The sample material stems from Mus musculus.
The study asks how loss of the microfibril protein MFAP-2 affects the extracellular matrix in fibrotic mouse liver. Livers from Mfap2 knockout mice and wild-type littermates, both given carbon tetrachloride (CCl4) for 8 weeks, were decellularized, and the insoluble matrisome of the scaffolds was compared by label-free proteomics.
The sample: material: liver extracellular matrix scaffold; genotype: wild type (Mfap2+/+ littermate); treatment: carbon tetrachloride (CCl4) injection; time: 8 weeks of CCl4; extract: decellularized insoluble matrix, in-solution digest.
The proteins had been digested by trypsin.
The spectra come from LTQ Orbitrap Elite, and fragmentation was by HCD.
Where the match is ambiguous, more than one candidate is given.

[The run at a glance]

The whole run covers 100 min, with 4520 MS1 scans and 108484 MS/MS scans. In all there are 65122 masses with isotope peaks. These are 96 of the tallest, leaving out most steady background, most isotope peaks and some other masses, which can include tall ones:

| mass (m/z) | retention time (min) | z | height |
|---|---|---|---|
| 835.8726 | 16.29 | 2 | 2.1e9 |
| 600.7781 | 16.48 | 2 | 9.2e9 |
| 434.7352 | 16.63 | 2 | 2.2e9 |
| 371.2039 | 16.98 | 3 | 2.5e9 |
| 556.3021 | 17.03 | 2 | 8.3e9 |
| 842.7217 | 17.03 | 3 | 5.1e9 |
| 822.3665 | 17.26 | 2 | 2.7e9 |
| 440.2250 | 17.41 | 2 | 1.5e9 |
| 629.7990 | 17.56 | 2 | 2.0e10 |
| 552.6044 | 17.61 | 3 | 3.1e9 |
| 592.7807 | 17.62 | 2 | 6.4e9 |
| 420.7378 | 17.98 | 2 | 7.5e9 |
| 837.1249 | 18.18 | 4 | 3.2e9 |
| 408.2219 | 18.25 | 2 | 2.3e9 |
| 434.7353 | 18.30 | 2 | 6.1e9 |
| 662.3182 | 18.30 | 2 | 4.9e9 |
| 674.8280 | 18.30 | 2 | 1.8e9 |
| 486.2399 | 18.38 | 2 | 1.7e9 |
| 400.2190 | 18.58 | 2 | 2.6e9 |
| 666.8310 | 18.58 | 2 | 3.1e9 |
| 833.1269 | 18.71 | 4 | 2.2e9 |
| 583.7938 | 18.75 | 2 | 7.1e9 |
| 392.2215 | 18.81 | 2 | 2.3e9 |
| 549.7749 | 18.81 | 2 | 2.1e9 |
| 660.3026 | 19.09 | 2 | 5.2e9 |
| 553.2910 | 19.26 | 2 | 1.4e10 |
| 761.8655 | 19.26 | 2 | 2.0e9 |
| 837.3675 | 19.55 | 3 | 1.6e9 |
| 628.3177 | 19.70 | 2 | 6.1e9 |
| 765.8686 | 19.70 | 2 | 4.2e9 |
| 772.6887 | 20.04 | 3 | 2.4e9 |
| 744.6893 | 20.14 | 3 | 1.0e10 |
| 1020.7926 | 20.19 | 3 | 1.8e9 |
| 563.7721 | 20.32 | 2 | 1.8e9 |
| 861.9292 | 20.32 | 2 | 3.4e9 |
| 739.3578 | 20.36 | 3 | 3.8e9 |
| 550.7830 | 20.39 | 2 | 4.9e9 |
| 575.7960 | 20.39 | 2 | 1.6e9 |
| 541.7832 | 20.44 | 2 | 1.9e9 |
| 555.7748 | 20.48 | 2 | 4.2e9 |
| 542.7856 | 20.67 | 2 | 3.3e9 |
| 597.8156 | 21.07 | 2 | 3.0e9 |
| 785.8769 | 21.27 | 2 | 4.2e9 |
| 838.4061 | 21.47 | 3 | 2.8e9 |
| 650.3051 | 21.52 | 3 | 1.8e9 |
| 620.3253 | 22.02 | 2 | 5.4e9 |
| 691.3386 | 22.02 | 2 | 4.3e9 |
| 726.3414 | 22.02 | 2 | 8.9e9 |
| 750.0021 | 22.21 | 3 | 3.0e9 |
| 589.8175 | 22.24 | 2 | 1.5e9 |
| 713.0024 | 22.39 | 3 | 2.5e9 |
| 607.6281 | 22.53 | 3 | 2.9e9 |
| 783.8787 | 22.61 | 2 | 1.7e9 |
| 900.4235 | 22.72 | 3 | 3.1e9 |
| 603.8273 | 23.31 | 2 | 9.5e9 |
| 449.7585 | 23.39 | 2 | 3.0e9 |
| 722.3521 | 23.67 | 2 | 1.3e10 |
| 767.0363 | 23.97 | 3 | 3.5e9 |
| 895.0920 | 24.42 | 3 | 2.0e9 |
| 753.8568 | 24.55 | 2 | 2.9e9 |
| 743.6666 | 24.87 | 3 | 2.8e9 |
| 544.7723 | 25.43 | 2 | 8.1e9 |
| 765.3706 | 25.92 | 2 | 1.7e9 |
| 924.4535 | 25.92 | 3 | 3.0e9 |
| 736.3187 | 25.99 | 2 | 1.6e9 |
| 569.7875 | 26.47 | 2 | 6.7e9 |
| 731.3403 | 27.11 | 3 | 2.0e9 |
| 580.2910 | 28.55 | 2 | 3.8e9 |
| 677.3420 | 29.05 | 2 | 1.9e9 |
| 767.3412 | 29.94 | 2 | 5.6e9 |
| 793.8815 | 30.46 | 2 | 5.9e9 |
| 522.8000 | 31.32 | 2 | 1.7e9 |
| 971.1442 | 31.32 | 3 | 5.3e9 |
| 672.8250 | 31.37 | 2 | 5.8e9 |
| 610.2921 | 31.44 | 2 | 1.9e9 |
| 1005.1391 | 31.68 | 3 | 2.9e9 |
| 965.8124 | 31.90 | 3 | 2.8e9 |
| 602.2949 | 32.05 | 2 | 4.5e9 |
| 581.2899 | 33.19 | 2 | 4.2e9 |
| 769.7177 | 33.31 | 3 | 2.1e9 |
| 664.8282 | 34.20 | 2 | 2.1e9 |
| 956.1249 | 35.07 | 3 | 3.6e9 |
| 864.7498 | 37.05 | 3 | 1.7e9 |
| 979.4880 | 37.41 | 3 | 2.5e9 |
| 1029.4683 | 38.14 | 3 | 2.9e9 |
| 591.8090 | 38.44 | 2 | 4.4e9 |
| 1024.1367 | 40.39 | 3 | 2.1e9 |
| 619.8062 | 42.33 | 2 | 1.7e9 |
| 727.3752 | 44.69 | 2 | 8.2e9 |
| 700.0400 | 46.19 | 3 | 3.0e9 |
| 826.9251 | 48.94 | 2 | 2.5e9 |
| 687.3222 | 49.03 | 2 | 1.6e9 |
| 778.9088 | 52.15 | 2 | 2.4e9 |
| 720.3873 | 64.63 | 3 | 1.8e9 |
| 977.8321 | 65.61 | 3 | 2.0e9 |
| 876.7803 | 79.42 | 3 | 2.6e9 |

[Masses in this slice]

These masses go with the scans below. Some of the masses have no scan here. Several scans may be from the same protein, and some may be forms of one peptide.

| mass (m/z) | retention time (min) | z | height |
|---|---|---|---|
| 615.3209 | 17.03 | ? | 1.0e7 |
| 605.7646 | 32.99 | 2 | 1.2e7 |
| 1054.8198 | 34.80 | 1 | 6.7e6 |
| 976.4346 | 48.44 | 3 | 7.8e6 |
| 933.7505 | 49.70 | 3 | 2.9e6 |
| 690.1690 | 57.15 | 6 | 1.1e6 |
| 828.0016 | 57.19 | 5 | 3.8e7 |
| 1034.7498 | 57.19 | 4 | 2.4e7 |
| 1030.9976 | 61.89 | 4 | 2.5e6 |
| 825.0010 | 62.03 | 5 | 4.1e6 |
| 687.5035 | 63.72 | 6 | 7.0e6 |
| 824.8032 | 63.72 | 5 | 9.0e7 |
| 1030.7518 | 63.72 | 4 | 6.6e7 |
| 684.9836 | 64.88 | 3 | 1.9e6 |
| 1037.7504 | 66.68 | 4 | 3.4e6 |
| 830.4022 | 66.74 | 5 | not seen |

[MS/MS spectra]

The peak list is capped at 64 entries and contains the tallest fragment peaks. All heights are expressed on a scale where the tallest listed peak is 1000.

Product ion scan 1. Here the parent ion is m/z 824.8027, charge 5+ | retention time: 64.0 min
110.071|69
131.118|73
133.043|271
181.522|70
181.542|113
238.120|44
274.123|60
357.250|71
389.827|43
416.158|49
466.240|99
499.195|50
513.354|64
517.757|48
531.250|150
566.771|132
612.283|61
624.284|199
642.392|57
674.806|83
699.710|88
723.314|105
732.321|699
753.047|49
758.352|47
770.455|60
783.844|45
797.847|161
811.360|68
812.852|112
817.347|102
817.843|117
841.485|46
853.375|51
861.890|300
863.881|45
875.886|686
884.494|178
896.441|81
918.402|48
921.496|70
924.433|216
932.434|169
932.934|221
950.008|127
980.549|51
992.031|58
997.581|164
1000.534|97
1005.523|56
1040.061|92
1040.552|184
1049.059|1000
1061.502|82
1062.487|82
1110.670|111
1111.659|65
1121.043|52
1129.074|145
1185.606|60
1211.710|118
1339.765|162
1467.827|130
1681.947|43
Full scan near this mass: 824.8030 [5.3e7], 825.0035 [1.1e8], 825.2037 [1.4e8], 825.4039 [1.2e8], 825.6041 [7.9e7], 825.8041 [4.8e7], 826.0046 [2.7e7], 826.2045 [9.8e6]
What each peak is: y(3) 357.25, y(4) 513.35, y(5) 642.39, y(6) 770.46, y(7) 884.49, y(8) 997.58, y(9) 1110.67, y(10) 1211.71, y(11) 1339.77, y(12) 1467.83, y(14) 1681.95, y(14)²⁺ 841.49, y(15)²⁺ 921.50, y(16)²⁺ 950.01, y(17)²⁺ 1000.53, y(18)²⁺ 1049.06, y(18)³⁺ 699.71, y(19)²⁺ 1129.07, y(19)³⁺ 753.05, y(20)²⁺ 1185.61, b(4) 466.24, b(8) 811.36, b(9) 924.43, b(10) 1061.50, b(10)²⁺ 531.25, b(11)²⁺ 566.77, b(12)²⁺ 624.28, b(13)²⁺ 674.81, b(14)²⁺ 732.32, b(15)²⁺ 797.85, b(17)²⁺ 875.89, b(18)²⁺ 932.43, y(8)-NH3 980.55, y(17)-NH3²⁺ 992.03, y(18)-H2O²⁺ 1040.06, y(18)-NH3²⁺ 1040.55, b(14)-H2O²⁺ 723.31, b(16)-H2O²⁺ 817.35, b(16)-NH3²⁺ 817.84, a(9) 896.44, int C(+57.02)L 274.12, int C(+57.02)PTG 416.16, imm(H) 110.07, imm(C(cam)) 133.04, b(18)²⁺+i 932.93
What it could be:
1. RPPDAGGC(+57.02)LHADTDMGVLC(+57.02)PTGC(+57.02)TLQQTLLNQERPIK: 99%

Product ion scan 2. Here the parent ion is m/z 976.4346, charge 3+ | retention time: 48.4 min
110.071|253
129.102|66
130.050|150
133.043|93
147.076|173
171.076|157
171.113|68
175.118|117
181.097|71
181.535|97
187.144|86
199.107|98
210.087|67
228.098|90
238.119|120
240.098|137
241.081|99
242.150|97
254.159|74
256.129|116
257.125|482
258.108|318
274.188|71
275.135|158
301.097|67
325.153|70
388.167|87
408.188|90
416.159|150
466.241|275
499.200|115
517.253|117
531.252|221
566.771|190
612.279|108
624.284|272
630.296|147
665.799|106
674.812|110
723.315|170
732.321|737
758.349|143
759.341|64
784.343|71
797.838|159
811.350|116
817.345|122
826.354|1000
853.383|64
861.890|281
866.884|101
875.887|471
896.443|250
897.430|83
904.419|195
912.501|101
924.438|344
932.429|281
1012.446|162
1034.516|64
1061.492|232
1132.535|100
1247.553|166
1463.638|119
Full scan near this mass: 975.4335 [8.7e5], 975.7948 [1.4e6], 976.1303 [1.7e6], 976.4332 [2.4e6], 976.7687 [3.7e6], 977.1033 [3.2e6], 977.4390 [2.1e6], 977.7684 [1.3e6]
Compared with scan 1, the neutral mass is about 1192.70 Da lighter. Recurring here: that scan's b(10)²⁺, b(11)²⁺, b(12)²⁺, b(13)²⁺, b(14)²⁺, b(15)²⁺, b(17)²⁺ and b(18)²⁺. Shifted by that mass: scan 1's y(12) to 275.14 (y(2) here).
What each peak is: y(1) 147.08, y(2) 275.14, y(8) 904.42, b(2) 254.16, b(4) 466.24, b(8) 811.35, b(9) 924.44, b(10) 1061.49, b(10)²⁺ 531.25, b(11) 1132.54, b(11)²⁺ 566.77, b(12) 1247.55, b(12)²⁺ 624.28, b(13)²⁺ 674.81, b(14) 1463.64, b(14)²⁺ 732.32, b(15)²⁺ 797.84, b(16)²⁺ 826.35, b(17)²⁺ 875.89, b(18)²⁺ 932.43, b(19)²⁺ 1012.45, y(1)-NH3 130.05, y(2)-H2O 257.13, y(2)-NH3 258.11, b(13)-H2O²⁺ 665.80, b(14)-H2O²⁺ 723.32, b(16)-H2O²⁺ 817.35, b(17)-H2O²⁺ 866.88, a(9) 896.44, int PT-CO 171.11, int PT-H2O 181.10, int PT 199.11, int PTG-H2O 238.12, int LQ 242.15, int PTG 256.13, int GGC(+57.02)L 388.17, int C(+57.02)PTG 416.16, int PTGC(+57.02)TL 630.30, imm(H) 110.07, imm(C(cam)) 133.04
What it could be:
1. RPPDAGGC(+57.02)LHADTDMGVLC(+57.02)PTGC(+57.02)TLQQ: 99%

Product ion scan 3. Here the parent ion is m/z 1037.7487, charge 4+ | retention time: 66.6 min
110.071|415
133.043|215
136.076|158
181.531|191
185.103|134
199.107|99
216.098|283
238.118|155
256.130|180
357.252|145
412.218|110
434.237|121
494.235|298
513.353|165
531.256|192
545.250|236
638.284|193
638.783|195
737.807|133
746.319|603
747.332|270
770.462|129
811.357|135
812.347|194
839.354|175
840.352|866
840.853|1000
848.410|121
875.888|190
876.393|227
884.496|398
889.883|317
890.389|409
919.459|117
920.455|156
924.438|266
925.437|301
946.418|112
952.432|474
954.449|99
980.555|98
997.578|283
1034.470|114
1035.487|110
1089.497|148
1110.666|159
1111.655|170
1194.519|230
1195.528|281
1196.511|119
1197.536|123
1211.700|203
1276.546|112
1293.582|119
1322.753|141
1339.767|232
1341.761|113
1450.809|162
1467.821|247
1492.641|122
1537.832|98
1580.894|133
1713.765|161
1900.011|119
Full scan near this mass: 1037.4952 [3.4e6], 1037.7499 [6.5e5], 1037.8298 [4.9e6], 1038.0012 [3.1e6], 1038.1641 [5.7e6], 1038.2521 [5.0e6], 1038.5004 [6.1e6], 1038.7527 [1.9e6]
Compared with scan 1, the neutral mass is about 27.99 Da heavier. Shared peaks include that scan's y(4), y(6), y(7), y(8), y(9), y(10), y(11) and y(12). Moved by the same mass, divided by the ion's charge: scan 1's b(4) to 494.24, b(8) to 839.35, b(9) to 952.43, b(10) to 1089.50, b(10)²⁺ to 545.25.
What each peak is: y(3) 357.25, y(4) 513.35, y(6) 770.46, y(7) 884.50, y(8) 997.58, y(9) 1110.67, y(10) 1211.70, y(11) 1339.77, y(12) 1467.82, y(13) 1580.89, b(1) 185.10, b(4) 494.24, b(8) 839.35, b(9) 952.43, b(10) 1089.50, b(10)²⁺ 545.25, b(12)²⁺ 638.28, b(14)²⁺ 746.32, b(16)²⁺ 840.35, b(17)²⁺ 889.88, b(18)²⁺ 946.42, y(7)-NH3²⁺ 434.24, y(8)-NH3 980.56, y(11)-NH3 1322.75, y(12)-NH3 1450.81, b(14)-NH3²⁺ 737.81, a(8) 811.36, a(9) 924.44, int PT 199.11, int PTG-H2O 238.12, int PTG 256.13, imm(H) 110.07, imm(C(cam)) 133.04, b(12)²⁺+i 638.78, b(16)²⁺+i 840.85, b(17)²⁺+i 890.39, a(9)+i 925.44
What it could be:
1. (+27.99)-RPPDAGGC(+57.02)LHADTDMGVLC(+57.02)PTGC(+57.02)TLQQTLLNQERPIK: 85%
2. something unlisted: 15%

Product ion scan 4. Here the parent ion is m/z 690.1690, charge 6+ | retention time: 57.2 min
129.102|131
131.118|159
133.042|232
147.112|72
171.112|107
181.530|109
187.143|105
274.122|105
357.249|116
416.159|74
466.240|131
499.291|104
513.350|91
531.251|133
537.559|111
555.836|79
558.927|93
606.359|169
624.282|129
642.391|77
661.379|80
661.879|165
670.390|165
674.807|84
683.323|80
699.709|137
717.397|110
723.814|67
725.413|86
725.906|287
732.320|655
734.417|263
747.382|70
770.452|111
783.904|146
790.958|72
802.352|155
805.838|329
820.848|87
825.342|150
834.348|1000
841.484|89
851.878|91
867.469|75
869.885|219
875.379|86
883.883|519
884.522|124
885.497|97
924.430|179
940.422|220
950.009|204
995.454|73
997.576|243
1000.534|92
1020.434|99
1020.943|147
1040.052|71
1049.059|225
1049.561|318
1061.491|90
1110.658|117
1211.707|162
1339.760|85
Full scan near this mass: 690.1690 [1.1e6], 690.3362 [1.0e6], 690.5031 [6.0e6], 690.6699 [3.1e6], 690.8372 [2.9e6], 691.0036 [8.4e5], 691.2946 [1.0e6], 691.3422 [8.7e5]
Relative to scan 1, the neutral mass is about 15.99 Da heavier. Shared peaks include scan 1's y(9), y(10), y(11), y(14)²⁺, y(16)²⁺, y(17)²⁺, y(18)²⁺ and y(18)³⁺. Shifted by that mass, divided by the ion's charge: scan 1's b(15)²⁺ to 805.84, b(17)²⁺ to 883.88, b(18)²⁺ to 940.42.
What each peak is: y(1) 147.11, y(3) 357.25, y(4) 513.35, y(5) 642.39, y(6) 770.45, y(8) 997.58, y(8)²⁺ 499.29, y(9) 1110.66, y(9)²⁺ 555.84, y(10) 1211.71, y(10)²⁺ 606.36, y(11) 1339.76, y(11)²⁺ 670.39, y(12)²⁺ 734.42, y(13)²⁺ 790.96, y(14)²⁺ 841.48, y(16)²⁺ 950.01, y(17)²⁺ 1000.53, y(18)²⁺ 1049.06, y(18)³⁺ 699.71, b(4) 466.24, b(9) 924.43, b(10) 1061.49, b(10)²⁺ 531.25, b(12)²⁺ 624.28, b(13)²⁺ 674.81, b(14)²⁺ 732.32, b(15)²⁺ 805.84, b(15)³⁺ 537.56, b(16)²⁺ 834.35, b(17)²⁺ 883.88, b(18)²⁺ 940.42, b(19)²⁺ 1020.43, y(1)-H2O 129.10, y(7)-NH3 867.47, y(11)-H2O²⁺ 661.38, y(11)-NH3²⁺ 661.88, y(12)-H2O²⁺ 725.41, y(12)-NH3²⁺ 725.91, y(18)-H2O²⁺ 1040.05, b(14)-NH3²⁺ 723.81, b(16)-H2O²⁺ 825.34, int C(+57.02)L 274.12, int C(+57.02)PTG 416.16, imm(C(cam)) 133.04, b(19)²⁺+i 1020.94, y(18)²⁺+i 1049.56
What it could be:
1. RPPDAGGC(+57.02)LHADTDM(+15.99)GVLC(+57.02)PTGC(+57.02)TLQQTLLNQERPIK: 99%

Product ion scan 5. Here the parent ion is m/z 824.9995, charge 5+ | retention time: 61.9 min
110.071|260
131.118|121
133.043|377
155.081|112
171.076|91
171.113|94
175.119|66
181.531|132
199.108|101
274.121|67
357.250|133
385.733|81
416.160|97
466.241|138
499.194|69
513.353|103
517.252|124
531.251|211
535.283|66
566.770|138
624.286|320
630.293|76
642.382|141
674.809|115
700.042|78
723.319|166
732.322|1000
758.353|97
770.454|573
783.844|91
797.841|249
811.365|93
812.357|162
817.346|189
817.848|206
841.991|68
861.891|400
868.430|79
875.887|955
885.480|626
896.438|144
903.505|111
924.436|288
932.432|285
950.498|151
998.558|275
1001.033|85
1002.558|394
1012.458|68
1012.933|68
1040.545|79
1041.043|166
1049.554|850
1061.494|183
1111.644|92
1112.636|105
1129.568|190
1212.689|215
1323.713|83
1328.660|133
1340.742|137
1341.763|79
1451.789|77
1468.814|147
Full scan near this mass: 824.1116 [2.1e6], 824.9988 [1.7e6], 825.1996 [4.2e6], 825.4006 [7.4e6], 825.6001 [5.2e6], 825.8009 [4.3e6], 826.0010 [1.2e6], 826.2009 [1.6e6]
Compared with scan 1, this peptide measures about 0.98 Da heavier. Shared peaks include that scan's b(13)²⁺, b(14)²⁺, b(15)²⁺, b(17)²⁺, b(18)²⁺, y(3), y(4) and y(6). Shifted by that mass: scan 1's y(7) to 885.48, y(8) to 998.56, y(9) to 1111.64, y(10) to 1212.69, y(11) to 1340.74.
What each peak is: y(3) 357.25, y(4) 513.35, y(6) 770.45, y(6)²⁺ 385.73, y(7) 885.48, y(8) 998.56, y(9) 1111.64, y(10) 1212.69, y(11) 1340.74, y(12) 1468.81, y(16)²⁺ 950.50, y(17)²⁺ 1001.03, y(18)²⁺ 1049.55, y(18)³⁺ 700.04, y(19)²⁺ 1129.57, b(4) 466.24, b(9) 924.44, b(10) 1061.49, b(10)²⁺ 531.25, b(11)²⁺ 566.77, b(12)²⁺ 624.29, b(13)²⁺ 674.81, b(14)²⁺ 732.32, b(15)²⁺ 797.84, b(17)²⁺ 875.89, b(18)²⁺ 932.43, y(11)-NH3 1323.71, y(12)-NH3 1451.79, y(18)-H2O²⁺ 1040.55, y(18)-NH3²⁺ 1041.04, b(14)-H2O²⁺ 723.32, b(16)-H2O²⁺ 817.35, b(16)-NH3²⁺ 817.85, a(9) 896.44, int PT-CO 171.11, int PT 199.11, int C(+57.02)L 274.12, int C(+57.02)PTG 416.16, int PTGC(+57.02)TL 630.29, imm(H) 110.07, imm(C(cam)) 133.04
What it could be:
1. RPPDAGGC(+57.02)LHADTDMGVLC(+57.02)PTGC(+57.02)TLQQTLLN(+0.98)QERPIK: 98%

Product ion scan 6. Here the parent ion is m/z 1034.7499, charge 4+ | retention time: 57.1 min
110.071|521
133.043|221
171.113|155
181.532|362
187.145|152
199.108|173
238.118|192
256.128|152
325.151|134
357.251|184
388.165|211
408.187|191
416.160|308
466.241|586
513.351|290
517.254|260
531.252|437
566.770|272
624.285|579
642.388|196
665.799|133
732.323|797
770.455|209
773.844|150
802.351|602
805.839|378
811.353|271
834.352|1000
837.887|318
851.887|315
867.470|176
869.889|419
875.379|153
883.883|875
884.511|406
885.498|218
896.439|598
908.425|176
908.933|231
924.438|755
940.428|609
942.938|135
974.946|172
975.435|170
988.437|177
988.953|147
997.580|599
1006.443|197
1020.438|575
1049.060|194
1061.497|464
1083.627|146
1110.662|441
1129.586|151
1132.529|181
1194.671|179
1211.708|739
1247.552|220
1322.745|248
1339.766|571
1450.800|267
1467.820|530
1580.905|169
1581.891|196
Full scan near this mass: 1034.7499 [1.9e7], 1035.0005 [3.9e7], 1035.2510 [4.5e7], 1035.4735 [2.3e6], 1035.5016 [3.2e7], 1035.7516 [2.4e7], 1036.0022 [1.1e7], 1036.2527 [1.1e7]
Same neutral mass as scan 4, at another charge and at about the same time. Recurring here: scan 4's y(4), y(5), y(6), y(8), y(9), y(10), y(11) and y(18)²⁺.
What each peak is: y(3) 357.25, y(4) 513.35, y(5) 642.39, y(6) 770.46, y(8) 997.58, y(9) 1110.66, y(10) 1211.71, y(11) 1339.77, y(12) 1467.82, y(13) 1580.91, y(18)²⁺ 1049.06, b(4) 466.24, b(8) 811.35, b(9) 924.44, b(10) 1061.50, b(10)²⁺ 531.25, b(11) 1132.53, b(11)²⁺ 566.77, b(12) 1247.55, b(12)²⁺ 624.29, b(14)²⁺ 732.32, b(15)²⁺ 805.84, b(16)²⁺ 834.35, b(17)²⁺ 883.88, b(18)²⁺ 940.43, b(19)²⁺ 1020.44, y(7)-NH3 867.47, y(10)-NH3 1194.67, y(11)-NH3 1322.75, y(12)-NH3 1450.80, b(13)-H2O²⁺ 665.80, b(17)-NH3²⁺ 875.38, a(9) 896.44, int PT-CO 171.11, int PT 199.11, int PTG-H2O 238.12, int PTG 256.13, int GGC(+57.02)L 388.17, int C(+57.02)PTG 416.16, imm(H) 110.07, imm(C(cam)) 133.04
What it could be:
1. RPPDAGGC(+57.02)LHADTDM(+15.99)GVLC(+57.02)PTGC(+57.02)TLQQTLLNQERPIK: 99%

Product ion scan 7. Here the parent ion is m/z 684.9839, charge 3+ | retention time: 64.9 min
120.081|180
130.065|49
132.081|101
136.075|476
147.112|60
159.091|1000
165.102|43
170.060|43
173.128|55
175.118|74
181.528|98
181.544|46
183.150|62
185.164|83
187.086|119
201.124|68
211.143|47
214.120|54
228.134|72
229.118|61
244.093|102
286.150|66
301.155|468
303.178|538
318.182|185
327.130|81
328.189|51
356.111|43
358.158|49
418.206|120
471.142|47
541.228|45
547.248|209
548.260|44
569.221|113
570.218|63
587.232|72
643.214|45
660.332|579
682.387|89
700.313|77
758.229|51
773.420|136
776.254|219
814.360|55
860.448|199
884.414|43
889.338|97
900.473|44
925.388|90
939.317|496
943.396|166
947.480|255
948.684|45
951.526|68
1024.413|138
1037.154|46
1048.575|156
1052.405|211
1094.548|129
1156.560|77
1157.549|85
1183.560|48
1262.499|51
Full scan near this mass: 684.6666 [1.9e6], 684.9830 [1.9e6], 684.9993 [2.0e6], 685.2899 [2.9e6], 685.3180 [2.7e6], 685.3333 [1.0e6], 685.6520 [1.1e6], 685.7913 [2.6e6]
What each peak is: y(1) 175.12, y(2) 303.18, y(3) 418.21, y(4) 547.25, y(5) 660.33, y(6) 773.42, y(7) 860.45, y(8) 947.48, b(2) 244.09, b(5) 587.23, b(6) 700.31, b(7) 814.36, b(8) 943.40, y(2)-NH3 286.15, b(3)-NH3 356.11, b(5)-H2O 569.22, b(8)-H2O 925.39, int N(+0.98)VI 328.19, imm(Y) 136.08
What it could be:
1. ENEN(+0.98)VINEYSSILEDQR: 60%
2. EN(+0.98)ENVINEYSSILEDQR: 35%
Same sequence; the site is what is uncertain.

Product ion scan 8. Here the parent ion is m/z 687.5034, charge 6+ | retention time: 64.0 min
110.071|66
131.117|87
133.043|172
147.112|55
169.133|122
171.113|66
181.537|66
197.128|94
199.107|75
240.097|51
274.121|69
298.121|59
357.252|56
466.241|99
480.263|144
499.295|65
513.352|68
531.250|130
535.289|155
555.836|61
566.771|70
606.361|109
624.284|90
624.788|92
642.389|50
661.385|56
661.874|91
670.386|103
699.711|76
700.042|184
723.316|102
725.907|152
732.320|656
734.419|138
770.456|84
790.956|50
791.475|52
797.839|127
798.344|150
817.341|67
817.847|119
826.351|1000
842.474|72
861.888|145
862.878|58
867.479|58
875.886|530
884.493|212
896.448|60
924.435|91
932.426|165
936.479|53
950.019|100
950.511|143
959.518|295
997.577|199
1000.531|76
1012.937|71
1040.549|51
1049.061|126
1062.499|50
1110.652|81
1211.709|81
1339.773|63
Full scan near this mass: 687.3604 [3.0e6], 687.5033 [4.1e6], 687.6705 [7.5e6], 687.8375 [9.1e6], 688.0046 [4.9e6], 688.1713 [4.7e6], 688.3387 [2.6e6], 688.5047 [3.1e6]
Same neutral mass as scan 1, at another charge and at about the same time. Recurring here: that scan's y(8), y(9), y(10), y(11), y(16)²⁺, y(17)²⁺, y(18)²⁺ and y(18)³⁺.
What each peak is: y(1) 147.11, y(3) 357.25, y(4) 513.35, y(5) 642.39, y(6) 770.46, y(7) 884.49, y(8) 997.58, y(8)²⁺ 499.30, y(9) 1110.65, y(9)²⁺ 555.84, y(10) 1211.71, y(10)²⁺ 606.36, y(11) 1339.77, y(11)²⁺ 670.39, y(12)²⁺ 734.42, y(13)²⁺ 790.96, y(16)²⁺ 950.02, y(17)²⁺ 1000.53, y(18)²⁺ 1049.06, y(18)³⁺ 699.71, b(4) 466.24, b(9) 924.44, b(10)²⁺ 531.25, b(11)²⁺ 566.77, b(12)²⁺ 624.28, b(14)²⁺ 732.32, b(15)²⁺ 797.84, b(16)²⁺ 826.35, b(17)²⁺ 875.89, b(18)²⁺ 932.43, y(7)-NH3 867.48, y(11)-H2O²⁺ 661.39, y(11)-NH3²⁺ 661.87, y(12)-NH3²⁺ 725.91, y(18)-NH3²⁺ 1040.55, b(14)-H2O²⁺ 723.32, b(16)-H2O²⁺ 817.34, b(16)-NH3²⁺ 817.85, int PT-CO 171.11, int PT 199.11, int C(+57.02)L 274.12, imm(H) 110.07, imm(C(cam)) 133.04, b(12)²⁺+i 624.79, y(18)³⁺+i 700.04, b(15)²⁺+i 798.34
What it could be:
1. RPPDAGGC(+57.02)LHADTDMGVLC(+57.02)PTGC(+57.02)TLQQTLLNQERPIK: 99%

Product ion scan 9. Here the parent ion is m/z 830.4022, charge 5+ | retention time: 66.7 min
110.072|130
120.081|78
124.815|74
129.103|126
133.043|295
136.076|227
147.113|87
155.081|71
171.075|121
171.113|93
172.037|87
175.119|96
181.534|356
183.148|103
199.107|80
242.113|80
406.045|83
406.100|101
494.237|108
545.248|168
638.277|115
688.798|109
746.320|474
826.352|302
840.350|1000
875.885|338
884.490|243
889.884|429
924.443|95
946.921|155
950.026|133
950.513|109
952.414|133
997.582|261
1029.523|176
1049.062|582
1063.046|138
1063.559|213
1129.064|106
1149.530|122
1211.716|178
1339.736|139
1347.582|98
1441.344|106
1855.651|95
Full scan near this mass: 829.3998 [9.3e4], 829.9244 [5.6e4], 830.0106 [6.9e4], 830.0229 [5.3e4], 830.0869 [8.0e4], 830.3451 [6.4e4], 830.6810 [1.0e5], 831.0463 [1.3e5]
Same neutral mass and time as scan 3, whose b(10)²⁺, b(12)²⁺, b(14)²⁺, b(16)²⁺, b(17)²⁺, y(7), y(8) and y(10) recur. So this is probably the same peptide, although on its own this scan gives no match.
What each peak is: none made
What it could be: none found

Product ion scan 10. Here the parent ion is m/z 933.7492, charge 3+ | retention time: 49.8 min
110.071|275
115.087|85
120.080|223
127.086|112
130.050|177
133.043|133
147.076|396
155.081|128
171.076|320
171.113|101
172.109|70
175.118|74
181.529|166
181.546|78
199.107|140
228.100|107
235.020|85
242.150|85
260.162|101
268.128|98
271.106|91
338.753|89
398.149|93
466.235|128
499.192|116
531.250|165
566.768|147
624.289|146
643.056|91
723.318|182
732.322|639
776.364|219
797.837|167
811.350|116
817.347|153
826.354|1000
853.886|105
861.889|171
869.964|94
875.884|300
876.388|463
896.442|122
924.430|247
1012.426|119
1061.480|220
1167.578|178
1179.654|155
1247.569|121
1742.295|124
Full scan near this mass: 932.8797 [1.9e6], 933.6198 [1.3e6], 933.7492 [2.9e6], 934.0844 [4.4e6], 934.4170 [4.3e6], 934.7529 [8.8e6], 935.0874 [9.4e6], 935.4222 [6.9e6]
Compared with scan 2, this peptide measures about 128.06 Da lighter. The peaks in common include that scan's b(12), b(12)²⁺, b(14)²⁺, b(15)²⁺, b(16)²⁺, b(17)²⁺, b(19)²⁺ and y(1). Shifted by that mass: that scan's y(8) to 776.36 (y(7) here).
What each peak is: y(1) 147.08, y(2) 260.16, y(7) 776.36, b(4) 466.24, b(8) 811.35, b(9) 924.43, b(10) 1061.48, b(10)²⁺ 531.25, b(11)²⁺ 566.77, b(12) 1247.57, b(12)²⁺ 624.29, b(14)²⁺ 732.32, b(15)²⁺ 797.84, b(16)²⁺ 826.35, b(17)²⁺ 875.88, b(19)²⁺ 1012.43, y(1)-NH3 130.05, y(2)-H2O 242.15, b(14)-H2O²⁺ 723.32, b(16)-H2O²⁺ 817.35, a(9) 896.44, int PT-CO 171.11, int PT 199.11, imm(H) 110.07, imm(C(cam)) 133.04, b(17)²⁺+i 876.39
What it could be:
1. RPPDAGGC(+57.02)LHADTDMGVLC(+57.02)PTGC(+57.02)TLQ: 99%

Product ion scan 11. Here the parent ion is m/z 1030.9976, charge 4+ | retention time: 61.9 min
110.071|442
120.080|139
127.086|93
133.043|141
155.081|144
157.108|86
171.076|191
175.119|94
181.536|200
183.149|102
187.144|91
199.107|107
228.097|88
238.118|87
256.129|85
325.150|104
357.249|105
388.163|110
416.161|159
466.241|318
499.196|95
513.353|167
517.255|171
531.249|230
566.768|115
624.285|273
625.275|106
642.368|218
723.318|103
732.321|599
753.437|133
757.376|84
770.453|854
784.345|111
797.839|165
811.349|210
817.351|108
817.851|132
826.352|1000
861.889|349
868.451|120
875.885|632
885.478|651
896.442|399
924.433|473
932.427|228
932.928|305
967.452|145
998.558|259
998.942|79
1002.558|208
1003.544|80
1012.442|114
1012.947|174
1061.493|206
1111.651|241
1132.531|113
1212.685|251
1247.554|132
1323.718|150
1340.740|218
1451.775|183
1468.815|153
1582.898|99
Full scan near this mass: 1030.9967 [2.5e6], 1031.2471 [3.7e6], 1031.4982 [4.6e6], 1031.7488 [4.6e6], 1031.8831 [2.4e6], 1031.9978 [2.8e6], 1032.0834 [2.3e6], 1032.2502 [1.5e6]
Same neutral mass as scan 5, in a different charge state and at about the same time. Recurring here: that scan's y(4), y(6), y(7), y(8), y(9), y(10), y(11) and y(12).
What each peak is: y(3) 357.25, y(4) 513.35, y(6) 770.45, y(7) 885.48, y(8) 998.56, y(9) 1111.65, y(10) 1212.69, y(11) 1340.74, y(12) 1468.82, b(4) 466.24, b(8) 811.35, b(9) 924.43, b(10) 1061.49, b(10)²⁺ 531.25, b(11) 1132.53, b(11)²⁺ 566.77, b(12) 1247.55, b(12)²⁺ 624.29, b(14)²⁺ 732.32, b(15)²⁺ 797.84, b(16)²⁺ 826.35, b(17)²⁺ 875.89, b(18)²⁺ 932.43, b(19)²⁺ 1012.44, y(7)-NH3 868.45, y(11)-NH3 1323.72, y(12)-NH3 1451.78, b(14)-H2O²⁺ 723.32, b(16)-H2O²⁺ 817.35, a(9) 896.44, int PT 199.11, int PTG-H2O 238.12, int PTG 256.13, int GGC(+57.02)L 388.16, int C(+57.02)PTG 416.16, imm(H) 110.07, imm(C(cam)) 133.04, b(16)-H2O²⁺+i 817.85, b(18)²⁺+i 932.93, b(19)²⁺+i 1012.95
What it could be:
1. RPPDAGGC(+57.02)LHADTDMGVLC(+57.02)PTGC(+57.02)TLQQTLLN(+0.98)QERPIK: 98%

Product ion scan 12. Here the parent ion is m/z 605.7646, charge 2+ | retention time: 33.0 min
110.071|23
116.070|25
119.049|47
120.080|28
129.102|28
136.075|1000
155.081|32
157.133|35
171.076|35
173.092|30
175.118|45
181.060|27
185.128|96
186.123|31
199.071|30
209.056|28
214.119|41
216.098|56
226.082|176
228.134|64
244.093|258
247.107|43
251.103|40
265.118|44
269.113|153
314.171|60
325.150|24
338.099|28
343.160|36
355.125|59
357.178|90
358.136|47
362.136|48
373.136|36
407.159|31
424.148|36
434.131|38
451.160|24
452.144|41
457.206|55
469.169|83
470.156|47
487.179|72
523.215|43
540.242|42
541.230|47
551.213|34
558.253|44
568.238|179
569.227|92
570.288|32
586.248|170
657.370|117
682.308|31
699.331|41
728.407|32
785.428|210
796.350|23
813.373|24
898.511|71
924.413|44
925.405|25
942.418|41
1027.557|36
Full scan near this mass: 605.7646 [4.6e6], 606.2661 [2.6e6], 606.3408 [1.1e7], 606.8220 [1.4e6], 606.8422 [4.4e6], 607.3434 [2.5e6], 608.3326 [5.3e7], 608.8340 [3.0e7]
What each peak is: y(2) 269.11, b(2) 244.09, b(3) 373.14, b(4) 487.18, b(5) 586.25, b(6) 699.33, b(7) 813.37, b(8) 942.42, y(2)-H2O 251.10, b(2)-H2O 226.08, b(3)-H2O 355.13, b(4)-H2O 469.17, b(4)-NH3 470.16, b(5)-H2O 568.24, b(5)-NH3 569.23, b(6)-NH3 682.31, b(7)-NH3 796.35, b(8)-H2O 924.41, a(2) 216.10, a(5) 558.25, int NV-CO 186.12, int NV 214.12, int IN 228.13, int ENV-H2O 325.15, int ENV 343.16, int INE 357.18, int NEN 358.14, int NEY 407.16, int NENV 457.21, imm(Y) 136.08
What it could be:
1. ENENVINEYS: 99%

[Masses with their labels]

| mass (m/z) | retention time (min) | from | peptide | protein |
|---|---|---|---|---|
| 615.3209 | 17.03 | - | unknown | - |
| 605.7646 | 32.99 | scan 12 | ENENVINEYS | Fgb |
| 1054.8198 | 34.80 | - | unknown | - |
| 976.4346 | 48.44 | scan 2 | RPPDAGGC(+57.02)LHADTDMGVLC(+57.02)PTGC(+57.02)TLQQ | Fgb |
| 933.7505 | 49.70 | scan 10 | RPPDAGGC(+57.02)LHADTDMGVLC(+57.02)PTGC(+57.02)TLQ | Fgb |
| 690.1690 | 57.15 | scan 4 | RPPDAGGC(+57.02)LHADTDM(+15.99)GVLC(+57.02)PTGC(+57.02)TLQQTLLNQERPIK | Fgb |
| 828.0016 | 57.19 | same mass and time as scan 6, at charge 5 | RPPDAGGC(+57.02)LHADTDM(+15.99)GVLC(+57.02)PTGC(+57.02)TLQQTLLNQERPIK | Fgb |
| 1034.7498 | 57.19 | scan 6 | RPPDAGGC(+57.02)LHADTDM(+15.99)GVLC(+57.02)PTGC(+57.02)TLQQTLLNQERPIK | Fgb |
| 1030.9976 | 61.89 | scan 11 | RPPDAGGC(+57.02)LHADTDMGVLC(+57.02)PTGC(+57.02)TLQQTLLN(+0.98)QERPIK | Fgb |
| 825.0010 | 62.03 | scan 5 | RPPDAGGC(+57.02)LHADTDMGVLC(+57.02)PTGC(+57.02)TLQQTLLN(+0.98)QERPIK | Fgb |
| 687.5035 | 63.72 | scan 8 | RPPDAGGC(+57.02)LHADTDMGVLC(+57.02)PTGC(+57.02)TLQQTLLNQERPIK | Fgb |
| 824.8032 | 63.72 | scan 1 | RPPDAGGC(+57.02)LHADTDMGVLC(+57.02)PTGC(+57.02)TLQQTLLNQERPIK | Fgb |
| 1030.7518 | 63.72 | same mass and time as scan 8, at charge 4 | RPPDAGGC(+57.02)LHADTDMGVLC(+57.02)PTGC(+57.02)TLQQTLLNQERPIK | Fgb |
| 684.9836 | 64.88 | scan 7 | ENEN(+0.98)VINEYSSILEDQR (site uncertain) | Fgb |
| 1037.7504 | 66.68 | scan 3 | (+27.99)-RPPDAGGC(+57.02)LHADTDMGVLC(+57.02)PTGC(+57.02)TLQQTLLNQERPIK | Fgb |
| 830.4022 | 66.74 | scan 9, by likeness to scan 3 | (+27.99)-RPPDAGGC(+57.02)LHADTDMGVLC(+57.02)PTGC(+57.02)TLQQTLLNQERPIK | Fgb |

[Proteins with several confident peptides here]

- Scans 1, 2, 3, 4, 5, 6, 7, 8, 10, 11 and 12: 5 peptides of Fibrinogen beta chain (Fgb, Q8K0E8). These scans cover residues 78-114 and 154-170 of its 481 residues.